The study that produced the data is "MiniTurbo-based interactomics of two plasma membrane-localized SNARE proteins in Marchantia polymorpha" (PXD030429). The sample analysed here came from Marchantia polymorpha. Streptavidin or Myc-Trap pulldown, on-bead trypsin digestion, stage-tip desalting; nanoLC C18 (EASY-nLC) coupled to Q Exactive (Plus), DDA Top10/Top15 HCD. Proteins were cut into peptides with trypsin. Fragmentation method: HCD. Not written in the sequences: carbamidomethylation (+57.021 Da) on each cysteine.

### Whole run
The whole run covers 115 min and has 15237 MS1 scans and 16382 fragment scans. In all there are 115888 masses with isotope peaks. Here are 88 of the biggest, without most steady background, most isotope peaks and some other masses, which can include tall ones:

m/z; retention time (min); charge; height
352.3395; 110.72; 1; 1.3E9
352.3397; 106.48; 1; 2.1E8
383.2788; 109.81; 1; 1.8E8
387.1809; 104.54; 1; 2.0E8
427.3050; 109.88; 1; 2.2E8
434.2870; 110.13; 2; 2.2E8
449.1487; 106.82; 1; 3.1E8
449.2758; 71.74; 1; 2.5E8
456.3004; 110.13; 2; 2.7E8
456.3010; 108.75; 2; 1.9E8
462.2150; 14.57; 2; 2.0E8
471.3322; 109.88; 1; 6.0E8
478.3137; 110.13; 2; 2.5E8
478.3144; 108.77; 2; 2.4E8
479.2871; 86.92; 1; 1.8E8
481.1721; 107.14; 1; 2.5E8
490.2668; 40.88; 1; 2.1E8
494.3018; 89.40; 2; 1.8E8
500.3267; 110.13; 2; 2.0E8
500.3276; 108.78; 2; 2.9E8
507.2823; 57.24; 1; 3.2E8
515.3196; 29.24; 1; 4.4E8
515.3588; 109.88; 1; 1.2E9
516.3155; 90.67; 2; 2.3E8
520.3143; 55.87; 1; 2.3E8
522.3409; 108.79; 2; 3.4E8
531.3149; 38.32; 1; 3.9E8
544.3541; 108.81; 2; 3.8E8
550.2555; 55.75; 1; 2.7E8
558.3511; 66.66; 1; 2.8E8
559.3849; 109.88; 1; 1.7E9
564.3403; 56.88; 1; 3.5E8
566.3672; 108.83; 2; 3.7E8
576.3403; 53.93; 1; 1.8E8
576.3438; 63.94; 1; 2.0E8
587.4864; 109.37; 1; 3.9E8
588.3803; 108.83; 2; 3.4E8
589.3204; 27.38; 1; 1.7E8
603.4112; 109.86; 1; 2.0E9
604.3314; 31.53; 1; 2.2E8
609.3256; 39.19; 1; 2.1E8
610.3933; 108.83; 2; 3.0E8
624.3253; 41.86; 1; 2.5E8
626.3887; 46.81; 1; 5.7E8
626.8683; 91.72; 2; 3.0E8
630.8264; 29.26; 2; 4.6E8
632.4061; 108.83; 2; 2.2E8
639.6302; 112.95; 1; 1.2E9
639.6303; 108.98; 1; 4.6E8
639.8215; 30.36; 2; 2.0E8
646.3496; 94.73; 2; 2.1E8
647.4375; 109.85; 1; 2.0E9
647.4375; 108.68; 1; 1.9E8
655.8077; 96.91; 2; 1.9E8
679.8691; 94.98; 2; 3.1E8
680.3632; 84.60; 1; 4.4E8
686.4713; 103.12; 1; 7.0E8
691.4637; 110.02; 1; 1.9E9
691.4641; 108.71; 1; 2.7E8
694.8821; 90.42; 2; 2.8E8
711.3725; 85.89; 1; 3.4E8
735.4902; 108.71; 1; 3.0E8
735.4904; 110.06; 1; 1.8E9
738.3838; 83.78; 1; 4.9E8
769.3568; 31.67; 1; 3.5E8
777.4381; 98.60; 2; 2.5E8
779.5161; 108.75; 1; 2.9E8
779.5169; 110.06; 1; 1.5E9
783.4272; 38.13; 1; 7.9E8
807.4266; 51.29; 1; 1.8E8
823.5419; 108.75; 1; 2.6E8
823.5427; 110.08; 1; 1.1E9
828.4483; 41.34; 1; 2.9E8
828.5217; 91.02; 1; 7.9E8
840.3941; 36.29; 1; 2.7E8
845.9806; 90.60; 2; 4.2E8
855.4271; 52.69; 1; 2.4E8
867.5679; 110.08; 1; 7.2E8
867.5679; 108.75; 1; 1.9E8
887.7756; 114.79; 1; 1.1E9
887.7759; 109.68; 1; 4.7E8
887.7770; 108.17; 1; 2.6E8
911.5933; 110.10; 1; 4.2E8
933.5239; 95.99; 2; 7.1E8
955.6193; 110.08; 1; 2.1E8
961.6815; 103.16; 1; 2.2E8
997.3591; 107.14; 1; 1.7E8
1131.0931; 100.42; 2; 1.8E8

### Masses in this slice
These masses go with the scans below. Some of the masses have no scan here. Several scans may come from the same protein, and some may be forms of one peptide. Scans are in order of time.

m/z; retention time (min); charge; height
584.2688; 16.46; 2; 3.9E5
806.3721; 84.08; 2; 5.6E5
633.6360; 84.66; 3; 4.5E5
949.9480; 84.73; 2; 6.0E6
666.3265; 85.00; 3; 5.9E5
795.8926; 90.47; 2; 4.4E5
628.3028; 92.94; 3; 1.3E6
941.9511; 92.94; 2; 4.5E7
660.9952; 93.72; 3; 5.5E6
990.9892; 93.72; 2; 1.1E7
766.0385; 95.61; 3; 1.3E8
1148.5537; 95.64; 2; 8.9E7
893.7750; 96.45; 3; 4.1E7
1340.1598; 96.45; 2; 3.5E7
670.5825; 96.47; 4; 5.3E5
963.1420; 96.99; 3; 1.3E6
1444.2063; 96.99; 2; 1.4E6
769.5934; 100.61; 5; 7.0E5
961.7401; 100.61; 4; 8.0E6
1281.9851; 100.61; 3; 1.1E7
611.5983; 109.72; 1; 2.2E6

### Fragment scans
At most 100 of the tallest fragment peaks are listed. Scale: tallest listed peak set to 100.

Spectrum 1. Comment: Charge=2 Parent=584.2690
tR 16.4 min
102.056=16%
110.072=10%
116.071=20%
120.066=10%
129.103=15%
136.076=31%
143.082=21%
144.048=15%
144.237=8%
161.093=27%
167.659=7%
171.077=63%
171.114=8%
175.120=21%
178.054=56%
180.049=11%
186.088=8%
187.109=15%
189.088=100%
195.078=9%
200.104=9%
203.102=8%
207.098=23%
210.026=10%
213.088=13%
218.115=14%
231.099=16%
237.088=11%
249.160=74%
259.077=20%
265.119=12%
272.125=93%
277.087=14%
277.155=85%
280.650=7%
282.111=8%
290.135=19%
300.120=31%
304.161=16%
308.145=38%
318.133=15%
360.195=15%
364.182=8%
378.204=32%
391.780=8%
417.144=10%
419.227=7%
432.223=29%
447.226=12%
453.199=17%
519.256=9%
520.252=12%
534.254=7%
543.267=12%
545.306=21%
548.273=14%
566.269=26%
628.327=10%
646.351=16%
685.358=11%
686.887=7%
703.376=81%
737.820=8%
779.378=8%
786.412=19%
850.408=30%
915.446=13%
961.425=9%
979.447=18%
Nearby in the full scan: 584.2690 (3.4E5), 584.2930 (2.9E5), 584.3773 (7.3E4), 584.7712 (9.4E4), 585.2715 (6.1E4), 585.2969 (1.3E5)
Call: STEM[+15.9949]GTLQER [firm, 99%]
What each peak is: imm E = 102.056, a2 = 161.093, b2-18 = 171.077, y1 = 175.120, b2 = 189.088, a3 = 290.135, b3-18 = 300.120, y2 = 304.161, b3 = 318.133, y3 = 432.223, y4 = 545.306, y5 = 646.351, y6-18 = 685.358, y6 = 703.376, y7-64 = 786.412, y7 = 850.408, y8-18 = 961.425, y8 = 979.447

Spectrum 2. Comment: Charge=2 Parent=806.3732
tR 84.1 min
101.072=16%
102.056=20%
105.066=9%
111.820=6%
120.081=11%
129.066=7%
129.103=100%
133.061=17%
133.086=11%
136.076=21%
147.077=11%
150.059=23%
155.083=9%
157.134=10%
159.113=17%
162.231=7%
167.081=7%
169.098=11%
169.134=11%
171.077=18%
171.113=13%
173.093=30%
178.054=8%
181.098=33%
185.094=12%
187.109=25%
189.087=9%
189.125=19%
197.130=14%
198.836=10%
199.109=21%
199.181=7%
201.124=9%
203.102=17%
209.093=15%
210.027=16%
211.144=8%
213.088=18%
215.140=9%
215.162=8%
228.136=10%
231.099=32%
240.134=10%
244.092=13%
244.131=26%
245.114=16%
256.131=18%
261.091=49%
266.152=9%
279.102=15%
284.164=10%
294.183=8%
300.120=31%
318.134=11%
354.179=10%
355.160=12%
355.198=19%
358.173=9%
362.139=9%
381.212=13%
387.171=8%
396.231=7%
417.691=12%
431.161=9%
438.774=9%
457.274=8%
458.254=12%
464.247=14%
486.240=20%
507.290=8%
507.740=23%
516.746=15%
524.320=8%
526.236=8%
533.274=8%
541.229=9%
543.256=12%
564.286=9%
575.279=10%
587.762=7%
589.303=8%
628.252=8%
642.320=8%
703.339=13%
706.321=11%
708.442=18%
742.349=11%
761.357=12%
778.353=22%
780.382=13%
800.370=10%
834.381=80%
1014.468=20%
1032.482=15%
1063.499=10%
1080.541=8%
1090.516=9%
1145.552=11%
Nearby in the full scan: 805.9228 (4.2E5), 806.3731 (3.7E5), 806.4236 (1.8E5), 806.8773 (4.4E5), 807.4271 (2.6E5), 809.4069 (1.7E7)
Call: MPSAVGYQPTLSTEM [firm, 99%]
What each peak is: imm Q = 101.072, imm E = 102.056, imm Y = 136.076, y1 = 150.059, internal-AVG = 228.136, internal-PSA = 256.131, y2-18 = 261.091, y2 = 279.102, internal-PSAV = 355.198, y3-18 = 362.139, b4 = 387.171, b5 = 486.240, b6 = 543.256, internal-PSAVGY = 575.279, b7 = 706.321, y7 = 778.353, b8 = 834.381, b10-18 = 1014.468, b10 = 1032.482, b11 = 1145.552

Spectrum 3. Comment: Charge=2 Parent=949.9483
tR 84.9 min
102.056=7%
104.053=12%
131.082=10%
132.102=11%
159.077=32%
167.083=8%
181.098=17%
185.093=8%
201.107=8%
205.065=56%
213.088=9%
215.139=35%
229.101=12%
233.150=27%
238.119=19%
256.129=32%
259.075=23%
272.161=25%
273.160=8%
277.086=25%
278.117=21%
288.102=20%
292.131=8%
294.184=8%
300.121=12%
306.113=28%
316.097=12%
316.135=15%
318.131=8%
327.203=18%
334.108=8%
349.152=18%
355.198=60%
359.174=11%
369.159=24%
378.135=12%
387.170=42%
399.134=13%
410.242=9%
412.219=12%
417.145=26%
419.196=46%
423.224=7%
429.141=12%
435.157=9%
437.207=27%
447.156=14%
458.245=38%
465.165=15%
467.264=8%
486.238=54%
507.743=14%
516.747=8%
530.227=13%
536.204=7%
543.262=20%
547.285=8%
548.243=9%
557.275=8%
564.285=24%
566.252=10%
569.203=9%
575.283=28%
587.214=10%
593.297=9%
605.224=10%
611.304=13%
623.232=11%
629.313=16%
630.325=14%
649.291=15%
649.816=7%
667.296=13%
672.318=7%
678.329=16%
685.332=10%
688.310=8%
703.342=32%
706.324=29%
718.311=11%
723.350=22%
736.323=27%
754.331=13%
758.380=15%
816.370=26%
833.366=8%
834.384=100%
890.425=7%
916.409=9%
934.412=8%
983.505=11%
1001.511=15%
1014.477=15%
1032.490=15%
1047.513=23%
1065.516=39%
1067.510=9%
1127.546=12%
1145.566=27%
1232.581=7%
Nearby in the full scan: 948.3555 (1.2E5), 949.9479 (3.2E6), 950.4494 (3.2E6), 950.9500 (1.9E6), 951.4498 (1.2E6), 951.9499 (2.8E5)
Relative to scan 2, the neutral mass is about 287.15 Da heavier. The peaks in common include that scan's b4, b5, b6, b7, b8, b10 and b11. Shifted by that mass: scan 2's y1 to 437.207 (y4 here), y2 to 566.252 (y5 here), y7 to 1065.516 (y10 here).
Call: MPSAVGYQPTLSTEM[+15.9949]GTL [firm, 99%]
What each peak is: imm E = 102.056, imm M = 104.053, internal-SA-28 = 131.082, y1 = 132.102, internal-SA = 159.077, internal-PS-18 = 167.083, internal-PS = 185.093, a2 = 201.107, internal-M[+15.9949]G = 205.065, y2-18 = 215.139, b2 = 229.101, y2 = 233.150, internal-PSA-18 = 238.119, internal-PSA = 256.129, internal-EM[+15.9949]-18 = 259.075, y3-18 = 272.161, internal-EM[+15.9949] = 277.086, internal-M[+15.9949]GT-18 = 288.102, internal-YQ = 292.131, internal-STE-18 = 300.121, internal-M[+15.9949]GT = 306.113, internal-EM[+15.9949]G-18 = 316.097, b3 = 316.135, internal-STE = 318.131, internal-EM[+15.9949]G = 334.108, internal-GYQ = 349.152, internal-PSAV = 355.198, a4 = 359.174, b4-18 = 369.159, internal-TEM[+15.9949] = 378.135, b4 = 387.170, internal-PSAVG = 412.219, y4-18 = 419.196, internal-TEM[+15.9949]G = 435.157, y4 = 437.207, a5 = 458.245, internal-STEM[+15.9949] = 465.165, b5 = 486.238, b6 = 543.262, y5-18 = 548.243, y5 = 566.252, internal-PSAVGY = 575.283, internal-PTLSTE = 629.313, y6-18 = 649.291, y6 = 667.296, a7 = 678.329, b7-18 = 688.310, b7 = 706.324, y7-18 = 736.323, y7 = 754.331, b8-18 = 816.370, b8 = 834.384, y10-64 = 1001.511, b10-18 = 1014.477, b10 = 1032.490, y10-18 = 1047.513, y10 = 1065.516, b11 = 1145.566

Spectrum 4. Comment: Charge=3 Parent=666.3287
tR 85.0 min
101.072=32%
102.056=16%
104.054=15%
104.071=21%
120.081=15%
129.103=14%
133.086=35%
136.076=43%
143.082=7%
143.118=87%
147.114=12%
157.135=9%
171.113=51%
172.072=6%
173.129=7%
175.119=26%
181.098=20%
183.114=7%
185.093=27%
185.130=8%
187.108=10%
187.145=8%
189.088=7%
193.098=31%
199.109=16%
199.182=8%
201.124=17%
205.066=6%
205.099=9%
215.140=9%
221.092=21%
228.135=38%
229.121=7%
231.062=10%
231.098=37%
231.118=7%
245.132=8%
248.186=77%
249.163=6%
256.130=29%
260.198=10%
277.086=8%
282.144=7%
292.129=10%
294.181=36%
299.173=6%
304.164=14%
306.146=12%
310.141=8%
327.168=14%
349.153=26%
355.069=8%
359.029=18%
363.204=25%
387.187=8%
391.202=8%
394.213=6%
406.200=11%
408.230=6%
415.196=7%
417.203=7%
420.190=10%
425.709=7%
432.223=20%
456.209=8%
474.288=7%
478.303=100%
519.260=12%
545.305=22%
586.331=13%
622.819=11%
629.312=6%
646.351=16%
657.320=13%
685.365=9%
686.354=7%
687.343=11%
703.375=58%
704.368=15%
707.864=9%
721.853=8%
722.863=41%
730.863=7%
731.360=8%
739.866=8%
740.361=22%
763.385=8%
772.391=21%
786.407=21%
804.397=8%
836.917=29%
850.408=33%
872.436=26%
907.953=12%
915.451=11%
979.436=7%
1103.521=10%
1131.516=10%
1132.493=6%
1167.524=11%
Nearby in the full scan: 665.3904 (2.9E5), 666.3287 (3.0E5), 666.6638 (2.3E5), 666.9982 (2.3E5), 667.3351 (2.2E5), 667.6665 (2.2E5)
Against scan 1, this peptide measures about 829.44 Da heavier. Recurring here: scan 1's y1, y2, y3, y4, y5, y6, y7 and y8.
Call: AVGYQPTLSTEM[+15.9949]GTLQER [firm, 99%]
What each peak is: imm Q = 101.072, imm E = 102.056, imm M = 104.054, imm Y = 136.076, a2 = 143.118, b2 = 171.113, y1 = 175.119, b3 = 228.135, y2 = 304.164, internal-QPT = 327.168, internal-GYQ = 349.153, a4 = 363.204, b4 = 391.202, y3-17 = 415.196, y7^2 = 425.709, y3 = 432.223, b5 = 519.260, y4 = 545.305, internal-PTLSTE = 629.312, y5 = 646.351, y6-18 = 685.365, y6-17 = 686.354, y6 = 703.375, y13-64^2 = 707.864, y13-18^2 = 730.863, y13-17^2 = 731.360, y13^2 = 739.866, y7-64 = 786.407, y7 = 850.408, y8-64 = 915.451, y8 = 979.436, y10 = 1167.524

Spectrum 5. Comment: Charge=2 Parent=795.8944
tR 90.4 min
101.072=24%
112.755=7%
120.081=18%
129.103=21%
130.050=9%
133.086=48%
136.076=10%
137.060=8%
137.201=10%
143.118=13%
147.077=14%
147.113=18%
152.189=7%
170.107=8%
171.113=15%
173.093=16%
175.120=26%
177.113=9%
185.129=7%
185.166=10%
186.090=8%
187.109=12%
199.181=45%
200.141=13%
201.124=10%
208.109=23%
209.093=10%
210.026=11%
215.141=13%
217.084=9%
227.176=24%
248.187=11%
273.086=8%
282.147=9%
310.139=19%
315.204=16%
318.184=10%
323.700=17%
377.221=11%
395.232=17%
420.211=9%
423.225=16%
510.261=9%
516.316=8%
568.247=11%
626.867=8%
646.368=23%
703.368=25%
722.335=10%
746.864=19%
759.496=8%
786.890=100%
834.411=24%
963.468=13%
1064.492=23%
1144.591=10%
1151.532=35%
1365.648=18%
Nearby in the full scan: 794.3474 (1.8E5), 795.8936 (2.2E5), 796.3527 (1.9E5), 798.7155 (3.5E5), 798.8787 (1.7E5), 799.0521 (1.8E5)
Call: QPTLSTEMGTLQER [firm, 99%]
What each peak is: a1 = 101.072, y1 = 175.120, b2-18 = 208.109, b2-17 = 209.093, b3-17 = 310.139, b4-17 = 423.225, b5-17 = 510.261, y6 = 703.368, precursor-18^2 = 786.890, y7 = 834.411, y8 = 963.468, y9 = 1064.492, y10 = 1151.532, y12 = 1365.648

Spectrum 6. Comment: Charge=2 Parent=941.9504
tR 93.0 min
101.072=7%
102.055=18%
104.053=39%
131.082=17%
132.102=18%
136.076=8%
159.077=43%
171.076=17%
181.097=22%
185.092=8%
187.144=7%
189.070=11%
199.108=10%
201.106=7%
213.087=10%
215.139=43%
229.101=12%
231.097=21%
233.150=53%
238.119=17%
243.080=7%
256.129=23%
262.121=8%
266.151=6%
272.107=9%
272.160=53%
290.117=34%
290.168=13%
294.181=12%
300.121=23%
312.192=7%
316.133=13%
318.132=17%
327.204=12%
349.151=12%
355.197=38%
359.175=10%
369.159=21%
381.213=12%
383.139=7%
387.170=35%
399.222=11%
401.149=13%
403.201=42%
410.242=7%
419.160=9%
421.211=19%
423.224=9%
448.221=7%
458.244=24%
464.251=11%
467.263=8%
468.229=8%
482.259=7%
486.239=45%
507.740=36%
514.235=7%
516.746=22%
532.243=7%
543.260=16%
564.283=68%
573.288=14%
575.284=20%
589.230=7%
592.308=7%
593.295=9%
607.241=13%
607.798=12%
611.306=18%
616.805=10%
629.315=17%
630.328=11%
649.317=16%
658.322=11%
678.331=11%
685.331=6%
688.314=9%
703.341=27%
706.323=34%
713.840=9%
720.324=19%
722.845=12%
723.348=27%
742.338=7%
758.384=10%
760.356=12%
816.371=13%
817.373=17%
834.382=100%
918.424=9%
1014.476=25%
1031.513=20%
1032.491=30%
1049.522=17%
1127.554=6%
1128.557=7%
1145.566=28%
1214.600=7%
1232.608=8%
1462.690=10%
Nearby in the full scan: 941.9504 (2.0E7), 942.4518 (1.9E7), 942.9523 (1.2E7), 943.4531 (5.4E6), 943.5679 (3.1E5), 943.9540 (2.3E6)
Compared with scan 3, the neutral mass is about 16.00 Da lighter. Shared peaks include that scan's b5, b6, b7, b8, b10, b11, y1 and y2. Moved by the same mass: scan 3's y4 to 421.211, y10 to 1049.522.
Call: MPSAVGYQPTLSTEMGTL [firm, 98%]
What each peak is: imm Q = 101.072, imm E = 102.055, imm M = 104.053, internal-SA-28 = 131.082, y1 = 132.102, imm Y = 136.076, internal-SA = 159.077, internal-PT-18 = 181.097, internal-PS = 185.092, internal-MG = 189.070, internal-PT = 199.108, a2 = 201.106, internal-TE-18 = 213.087, y2-18 = 215.139, b2 = 229.101, internal-TE = 231.097, y2 = 233.150, internal-PSA-18 = 238.119, internal-PSA = 256.129, internal-MGT-18 = 272.107, y3-18 = 272.160, internal-MGT = 290.117, y3 = 290.168, internal-PTL-18 = 294.181, internal-STE-18 = 300.121, internal-PTL = 312.192, b3 = 316.133, internal-STE = 318.132, internal-GYQ = 349.151, internal-PSAV = 355.197, a4 = 359.175, b4-18 = 369.159, b4 = 387.170, internal-PTLS = 399.222, y4-18 = 403.201, internal-TEMG = 419.160, y4 = 421.211, internal-VGYQ = 448.221, a5 = 458.244, b5-18 = 468.229, b5 = 486.239, y5-18 = 532.243, b6 = 543.260, internal-PSAVGY = 575.284, internal-PTLSTE = 629.315, a7 = 678.331, b7-18 = 688.314, b7 = 706.323, y7-18 = 720.324, b8-18 = 816.371, b8 = 834.382, b10-18 = 1014.476, y10-18 = 1031.513, b10 = 1032.491, y10 = 1049.522, b11-18 = 1127.554, b11-18 isotope = 1128.557, b11 = 1145.566, b12 = 1232.608, b14 = 1462.690

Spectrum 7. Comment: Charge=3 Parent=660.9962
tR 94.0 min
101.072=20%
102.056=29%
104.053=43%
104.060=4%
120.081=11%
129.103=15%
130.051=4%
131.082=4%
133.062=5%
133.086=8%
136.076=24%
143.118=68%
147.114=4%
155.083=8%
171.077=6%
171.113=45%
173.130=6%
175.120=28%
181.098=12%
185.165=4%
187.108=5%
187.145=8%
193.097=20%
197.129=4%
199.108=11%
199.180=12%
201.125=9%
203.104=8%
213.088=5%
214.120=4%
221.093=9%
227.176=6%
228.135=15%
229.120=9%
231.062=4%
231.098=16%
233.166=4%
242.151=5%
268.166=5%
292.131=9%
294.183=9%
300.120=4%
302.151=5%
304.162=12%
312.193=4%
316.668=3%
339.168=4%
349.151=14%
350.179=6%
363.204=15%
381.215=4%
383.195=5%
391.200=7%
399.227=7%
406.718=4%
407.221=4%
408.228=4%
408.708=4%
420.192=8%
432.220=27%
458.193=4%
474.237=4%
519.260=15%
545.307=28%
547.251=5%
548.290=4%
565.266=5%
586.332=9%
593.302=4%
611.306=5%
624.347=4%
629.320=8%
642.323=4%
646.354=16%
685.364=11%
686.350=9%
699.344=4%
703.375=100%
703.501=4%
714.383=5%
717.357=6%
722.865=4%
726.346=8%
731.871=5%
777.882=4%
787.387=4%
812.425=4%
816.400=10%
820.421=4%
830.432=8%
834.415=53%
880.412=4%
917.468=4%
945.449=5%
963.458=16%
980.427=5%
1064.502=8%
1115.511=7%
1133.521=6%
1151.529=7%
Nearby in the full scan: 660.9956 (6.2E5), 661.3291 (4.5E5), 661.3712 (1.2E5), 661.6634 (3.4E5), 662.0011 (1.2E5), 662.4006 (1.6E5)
Against scan 4, the neutral mass is about 16.00 Da lighter. Recurring here: scan 4's b4, b5, y1, y2, y3, y4, y5 and y6. Moved by the same mass, divided by the ion's charge: scan 4's y7 to 834.415, y8 to 963.458, y10 to 1151.529, y13^2 to 731.871.
Call: AVGYQPTLSTEMGTLQER [firm, 99%]
What each peak is: imm Q = 101.072, imm E = 102.056, imm M = 104.053, imm Y = 136.076, a2 = 143.118, b2 = 171.113, internal-LS-28 = 173.130, y1 = 175.120, internal-PT-18 = 181.098, internal-GY-28 = 193.097, internal-PT = 199.108, internal-LS = 201.125, internal-TE-28 = 203.104, internal-TE-18 = 213.088, internal-GY = 221.093, b3 = 228.135, internal-TE = 231.098, internal-LQ = 242.151, internal-YQ = 292.131, internal-PTL-18 = 294.183, y2 = 304.162, internal-PTL = 312.193, internal-GYQ = 349.151, a4 = 363.204, b4 = 391.200, internal-PTLS = 399.227, y7-18^2 = 408.708, y3 = 432.220, b5 = 519.260, y4 = 545.307, y5-17 = 629.320, y5 = 646.354, y6-18 = 685.364, y6-17 = 686.350, b7-18 = 699.344, y6 = 703.375, b7 = 717.357, y13-18^2 = 722.865, y13^2 = 731.871, y14-17^2 = 787.387, b8-18 = 812.425, y7-18 = 816.400, b8 = 830.432, y7 = 834.415, b9 = 917.468, y8-18 = 945.449, y8 = 963.458, y9 = 1064.502, y10-18 = 1133.521, y10 = 1151.529

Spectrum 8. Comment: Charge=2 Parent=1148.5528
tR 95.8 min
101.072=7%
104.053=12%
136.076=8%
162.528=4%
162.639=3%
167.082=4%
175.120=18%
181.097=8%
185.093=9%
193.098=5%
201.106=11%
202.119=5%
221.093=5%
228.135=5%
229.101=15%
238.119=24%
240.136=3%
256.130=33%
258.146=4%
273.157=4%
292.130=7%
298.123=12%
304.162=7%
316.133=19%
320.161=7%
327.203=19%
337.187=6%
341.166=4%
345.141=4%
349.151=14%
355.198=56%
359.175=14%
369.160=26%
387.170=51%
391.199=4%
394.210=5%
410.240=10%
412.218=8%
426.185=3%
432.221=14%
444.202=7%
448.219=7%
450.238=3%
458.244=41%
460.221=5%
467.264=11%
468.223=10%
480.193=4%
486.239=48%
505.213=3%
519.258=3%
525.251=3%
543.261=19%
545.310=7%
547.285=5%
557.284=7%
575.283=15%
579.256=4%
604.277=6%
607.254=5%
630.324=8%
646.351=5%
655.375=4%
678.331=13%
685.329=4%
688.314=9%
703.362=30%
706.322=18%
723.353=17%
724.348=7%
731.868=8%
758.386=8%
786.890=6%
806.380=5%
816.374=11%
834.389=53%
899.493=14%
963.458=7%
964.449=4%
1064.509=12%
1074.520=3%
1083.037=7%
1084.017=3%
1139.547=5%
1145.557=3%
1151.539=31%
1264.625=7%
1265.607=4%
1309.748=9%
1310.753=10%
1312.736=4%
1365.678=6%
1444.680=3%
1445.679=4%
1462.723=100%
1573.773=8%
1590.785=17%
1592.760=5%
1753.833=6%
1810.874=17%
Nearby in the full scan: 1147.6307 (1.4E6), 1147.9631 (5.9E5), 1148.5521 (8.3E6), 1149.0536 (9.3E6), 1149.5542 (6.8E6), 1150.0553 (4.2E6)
Compared with scan 7, the neutral mass is about 315.12 Da heavier. Shared peaks include scan 7's y2, y3, y4, y5, y8, y9, y10 and y13^2. Shifted by that mass: that scan's b2 to 486.239 (b5 here), b3 to 543.261 (b6 here), b4 to 706.322 (b7 here), b5 to 834.389 (b8 here), b8 to 1145.557 (b11 here).
Call: MPSAVGYQPTLSTEMGTLQER [firm, 99%]
What each peak is: imm Q = 101.072, imm M = 104.053, imm Y = 136.076, internal-PS-18 = 167.082, y1 = 175.120, internal-PS = 185.093, internal-GY-28 = 193.098, a2 = 201.106, internal-GY = 221.093, internal-AVG = 228.135, b2 = 229.101, internal-PSA-18 = 238.119, internal-SAV-18 = 240.136, internal-PSA = 256.130, internal-SAV = 258.146, internal-YQ = 292.130, b3-18 = 298.123, y2 = 304.162, b3 = 316.133, internal-VGY = 320.161, internal-GYQ = 349.151, internal-PSAV = 355.198, a4 = 359.175, b4-18 = 369.160, b4 = 387.170, internal-AVGY = 391.199, internal-PSAVG = 412.218, y3 = 432.221, internal-VGYQ = 448.219, a5 = 458.244, b5-18 = 468.223, b5 = 486.239, b6-18 = 525.251, b6 = 543.261, y4 = 545.310, internal-PSAVGY = 575.283, y5 = 646.351, a7 = 678.331, b7-18 = 688.314, b7 = 706.322, y13-17^2 = 723.353, y13^2 = 731.868, y14-18^2 = 786.890, b8-18 = 816.374, b8 = 834.389, y8 = 963.458, y9 = 1064.509, y20-17^2 = 1074.520, y20^2 = 1083.037, precursor-18^2 = 1139.547, b11 = 1145.557, y10 = 1151.539, y11 = 1264.625, y12 = 1365.678, b14-18 = 1444.680, b14-17 = 1445.679, y13 = 1462.723, y14 = 1590.785, y15 = 1753.833, y16 = 1810.874

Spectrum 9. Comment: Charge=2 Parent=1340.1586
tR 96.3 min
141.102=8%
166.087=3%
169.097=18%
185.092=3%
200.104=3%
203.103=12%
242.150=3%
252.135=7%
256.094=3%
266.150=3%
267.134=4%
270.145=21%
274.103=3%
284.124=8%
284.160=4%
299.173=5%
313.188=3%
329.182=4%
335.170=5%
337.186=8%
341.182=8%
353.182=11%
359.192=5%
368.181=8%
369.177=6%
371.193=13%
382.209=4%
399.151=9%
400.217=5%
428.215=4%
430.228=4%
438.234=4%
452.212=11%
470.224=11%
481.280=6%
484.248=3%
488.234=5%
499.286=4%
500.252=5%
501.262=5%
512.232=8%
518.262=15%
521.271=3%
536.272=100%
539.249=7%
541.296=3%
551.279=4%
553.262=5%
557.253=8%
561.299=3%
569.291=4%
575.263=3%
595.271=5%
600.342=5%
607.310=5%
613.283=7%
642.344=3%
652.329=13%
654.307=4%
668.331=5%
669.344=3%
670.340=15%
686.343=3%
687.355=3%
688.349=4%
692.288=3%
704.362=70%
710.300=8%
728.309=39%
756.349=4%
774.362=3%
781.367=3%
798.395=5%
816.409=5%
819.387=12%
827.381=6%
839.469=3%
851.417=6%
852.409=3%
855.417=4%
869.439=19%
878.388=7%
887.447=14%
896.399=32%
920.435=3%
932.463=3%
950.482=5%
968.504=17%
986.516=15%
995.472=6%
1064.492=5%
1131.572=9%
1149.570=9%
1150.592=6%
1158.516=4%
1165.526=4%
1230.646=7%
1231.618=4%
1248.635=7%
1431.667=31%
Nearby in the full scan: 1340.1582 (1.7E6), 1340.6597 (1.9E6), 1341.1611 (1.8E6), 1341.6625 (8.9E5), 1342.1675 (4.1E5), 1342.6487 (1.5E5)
Call: EGSITSIQAVYVPADDLTDPAPATTF [firm, 99%]
What each peak is: internal-PA-28 = 141.102, y1 = 166.087, internal-PA = 169.097, internal-TT-18 = 185.092, internal-QA = 200.104, internal-TT = 203.103, internal-IQ = 242.150, internal-PAT-18 = 252.135, b3-18 = 256.094, internal-PAP = 266.150, y2 = 267.134, internal-PAT = 270.145, b3 = 274.103, internal-PAD = 284.124, internal-QAV = 299.173, internal-IQA = 313.188, internal-SIQ = 329.182, internal-PAPA = 337.186, internal-APAT = 341.182, internal-GSIT = 359.192, y3 = 368.181, b4-18 = 369.177, internal-PATT = 371.193, internal-PADD = 399.151, internal-SIQA = 400.217, internal-TSIQ = 430.228, internal-PAPAT = 438.234, b5-18 = 470.224, b5 = 488.234, internal-PADDL = 512.232, y5-18 = 518.262, y5 = 536.272, b6-18 = 557.253, b6 = 575.263, y6 = 607.310, internal-PADDLT = 613.283, b7-18 = 670.340, y7-18 = 686.343, b7 = 688.349, y7 = 704.362, b8-18 = 798.395, b8 = 816.409, y8 = 819.387, b9-18 = 869.439, b9 = 887.447, y9 = 920.435, b10-18 = 968.504, b10 = 986.516, b11-18 = 1131.572, b11 = 1149.570, b12-18 = 1230.646, b12-17 = 1231.618, b12 = 1248.635, y14 = 1431.667

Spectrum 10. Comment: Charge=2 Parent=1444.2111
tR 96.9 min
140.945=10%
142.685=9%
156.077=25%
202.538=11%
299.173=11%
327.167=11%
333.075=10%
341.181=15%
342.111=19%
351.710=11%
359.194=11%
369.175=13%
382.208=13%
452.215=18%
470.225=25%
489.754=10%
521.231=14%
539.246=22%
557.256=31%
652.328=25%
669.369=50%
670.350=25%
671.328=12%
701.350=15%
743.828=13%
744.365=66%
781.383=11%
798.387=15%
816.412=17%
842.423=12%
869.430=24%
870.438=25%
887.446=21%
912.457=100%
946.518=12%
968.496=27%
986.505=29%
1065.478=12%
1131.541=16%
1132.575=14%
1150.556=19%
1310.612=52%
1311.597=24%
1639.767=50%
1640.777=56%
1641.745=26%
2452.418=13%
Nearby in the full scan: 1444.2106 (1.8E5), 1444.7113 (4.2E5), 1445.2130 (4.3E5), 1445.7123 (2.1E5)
Relative to scan 9, this peptide measures about 208.11 Da heavier. The peaks in common include scan 9's b8, b9 and b10. Shifted by that mass: scan 9's y5 to 744.365 (y7 here), y7 to 912.457 (y9 here), y14 to 1639.767 (y16 here).
Call: EGSITSIQAVYVPADDLTDPAPATTFAH [good, 90%]
What each peak is: y1 = 156.077, internal-QAV = 299.173, internal-APAT = 341.181, internal-GSIT = 359.194, b4-18 = 369.175, b5-18 = 470.225, b6-18 = 557.256, b7-18 = 670.350, y7 = 744.365, b8-18 = 798.387, b8 = 816.412, b9-18 = 869.430, b9-18 isotope = 870.438, b9 = 887.446, y9 = 912.457, b10-18 = 968.496, b10 = 986.505, y16 = 1639.767, y16 isotope = 1640.777

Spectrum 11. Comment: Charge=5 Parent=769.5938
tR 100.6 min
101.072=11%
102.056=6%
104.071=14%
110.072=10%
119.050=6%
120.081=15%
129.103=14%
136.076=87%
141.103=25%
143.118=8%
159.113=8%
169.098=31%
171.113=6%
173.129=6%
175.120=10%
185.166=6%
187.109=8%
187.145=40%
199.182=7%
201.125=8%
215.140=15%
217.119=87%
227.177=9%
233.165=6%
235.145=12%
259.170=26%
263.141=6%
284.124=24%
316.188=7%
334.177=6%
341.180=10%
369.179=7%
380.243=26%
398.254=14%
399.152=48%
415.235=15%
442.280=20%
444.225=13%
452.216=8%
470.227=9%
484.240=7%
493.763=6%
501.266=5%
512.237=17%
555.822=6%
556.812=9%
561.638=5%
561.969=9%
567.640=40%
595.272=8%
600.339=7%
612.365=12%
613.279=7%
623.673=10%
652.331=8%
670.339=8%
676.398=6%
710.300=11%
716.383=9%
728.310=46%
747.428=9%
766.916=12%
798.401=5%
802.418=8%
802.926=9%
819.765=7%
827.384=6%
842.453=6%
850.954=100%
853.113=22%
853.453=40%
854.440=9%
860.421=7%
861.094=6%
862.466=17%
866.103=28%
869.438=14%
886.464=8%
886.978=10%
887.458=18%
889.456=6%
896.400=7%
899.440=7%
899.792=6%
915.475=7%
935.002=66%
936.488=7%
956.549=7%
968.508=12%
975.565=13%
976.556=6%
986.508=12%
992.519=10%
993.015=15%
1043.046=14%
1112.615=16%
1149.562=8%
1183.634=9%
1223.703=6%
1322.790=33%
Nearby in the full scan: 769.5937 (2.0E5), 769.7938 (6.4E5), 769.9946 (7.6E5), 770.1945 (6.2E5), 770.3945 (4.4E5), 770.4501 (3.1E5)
Relative to scan 10, the neutral mass is about 956.52 Da heavier. Recurring here: that scan's b9 and b10. Moved by the same mass: scan 10's y1 to 1112.615 (y10 here).
Call: EGSITSIQAVYVPADDLTDPAPATTFAHLDATTVLSR [firm, 99%]
What each peak is: imm Q = 101.072, a1 = 102.056, imm H = 110.072, imm F = 120.081, imm Y = 136.076, y1 = 175.120, internal-PAD = 284.124, internal-AVY = 334.177, b4-18 = 369.179, internal-PADD = 399.152, b5-18 = 470.227, internal-PADDL = 512.237, y10^2 = 556.812, y16^3 = 567.640, y18^3 = 623.673, b7-18 = 670.339, y6 = 676.398, y13^2 = 716.383, y7 = 747.428, y14^2 = 766.916, b8-18 = 798.401, y15^2 = 802.418, y15^2 isotope = 802.926, y16-17^2 = 842.453, y16^2 = 850.954, y8 = 862.466, y25^3 = 866.103, b9-18 = 869.438, y17^2 = 886.464, b9 = 887.458, y18^2 = 935.002, b10-18 = 968.508, y9 = 975.565, b10 = 986.508, y19^2 = 992.519, y19^2 isotope = 993.015, y20^2 = 1043.046, y10 = 1112.615, b11 = 1149.562, y11 = 1183.634

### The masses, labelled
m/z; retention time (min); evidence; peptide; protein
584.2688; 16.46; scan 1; STEM[+15.9949]GTLQER; atpB
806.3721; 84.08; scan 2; MPSAVGYQPTLSTEM; atpB
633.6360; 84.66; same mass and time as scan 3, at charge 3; MPSAVGYQPTLSTEM[+15.9949]GTL; atpB
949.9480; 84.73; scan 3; MPSAVGYQPTLSTEM[+15.9949]GTL; atpB
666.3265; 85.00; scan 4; AVGYQPTLSTEM[+15.9949]GTLQER; atpB
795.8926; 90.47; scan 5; QPTLSTEMGTLQER; atpB
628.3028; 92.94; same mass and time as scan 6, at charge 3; MPSAVGYQPTLSTEMGTL; atpB
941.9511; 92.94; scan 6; MPSAVGYQPTLSTEMGTL; atpB
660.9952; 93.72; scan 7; AVGYQPTLSTEMGTLQER; atpB
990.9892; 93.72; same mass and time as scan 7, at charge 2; AVGYQPTLSTEMGTLQER; atpB
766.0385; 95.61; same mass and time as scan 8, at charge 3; MPSAVGYQPTLSTEMGTLQER; atpB
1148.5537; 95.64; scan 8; MPSAVGYQPTLSTEMGTLQER; atpB
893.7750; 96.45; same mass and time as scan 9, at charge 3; EGSITSIQAVYVPADDLTDPAPATTF; atpB
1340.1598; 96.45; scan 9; EGSITSIQAVYVPADDLTDPAPATTF; atpB
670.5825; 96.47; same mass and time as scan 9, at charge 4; EGSITSIQAVYVPADDLTDPAPATTF; atpB
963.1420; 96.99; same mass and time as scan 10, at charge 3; EGSITSIQAVYVPADDLTDPAPATTFAH; atpB
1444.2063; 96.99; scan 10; EGSITSIQAVYVPADDLTDPAPATTFAH; atpB
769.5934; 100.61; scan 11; EGSITSIQAVYVPADDLTDPAPATTFAHLDATTVLSR; atpB
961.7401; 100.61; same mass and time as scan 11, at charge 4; EGSITSIQAVYVPADDLTDPAPATTFAHLDATTVLSR; atpB
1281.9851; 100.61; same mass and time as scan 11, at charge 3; EGSITSIQAVYVPADDLTDPAPATTFAHLDATTVLSR; atpB
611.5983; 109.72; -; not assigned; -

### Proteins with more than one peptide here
- Scans 1, 2, 3, 4, 5, 6, 7, 8, 9, 10 and 11: 9 peptides of ATP synthase subunit beta, chloroplastic (atpB, P06284). These scans cover residues 290-310 and 316-352 of its 492 residues.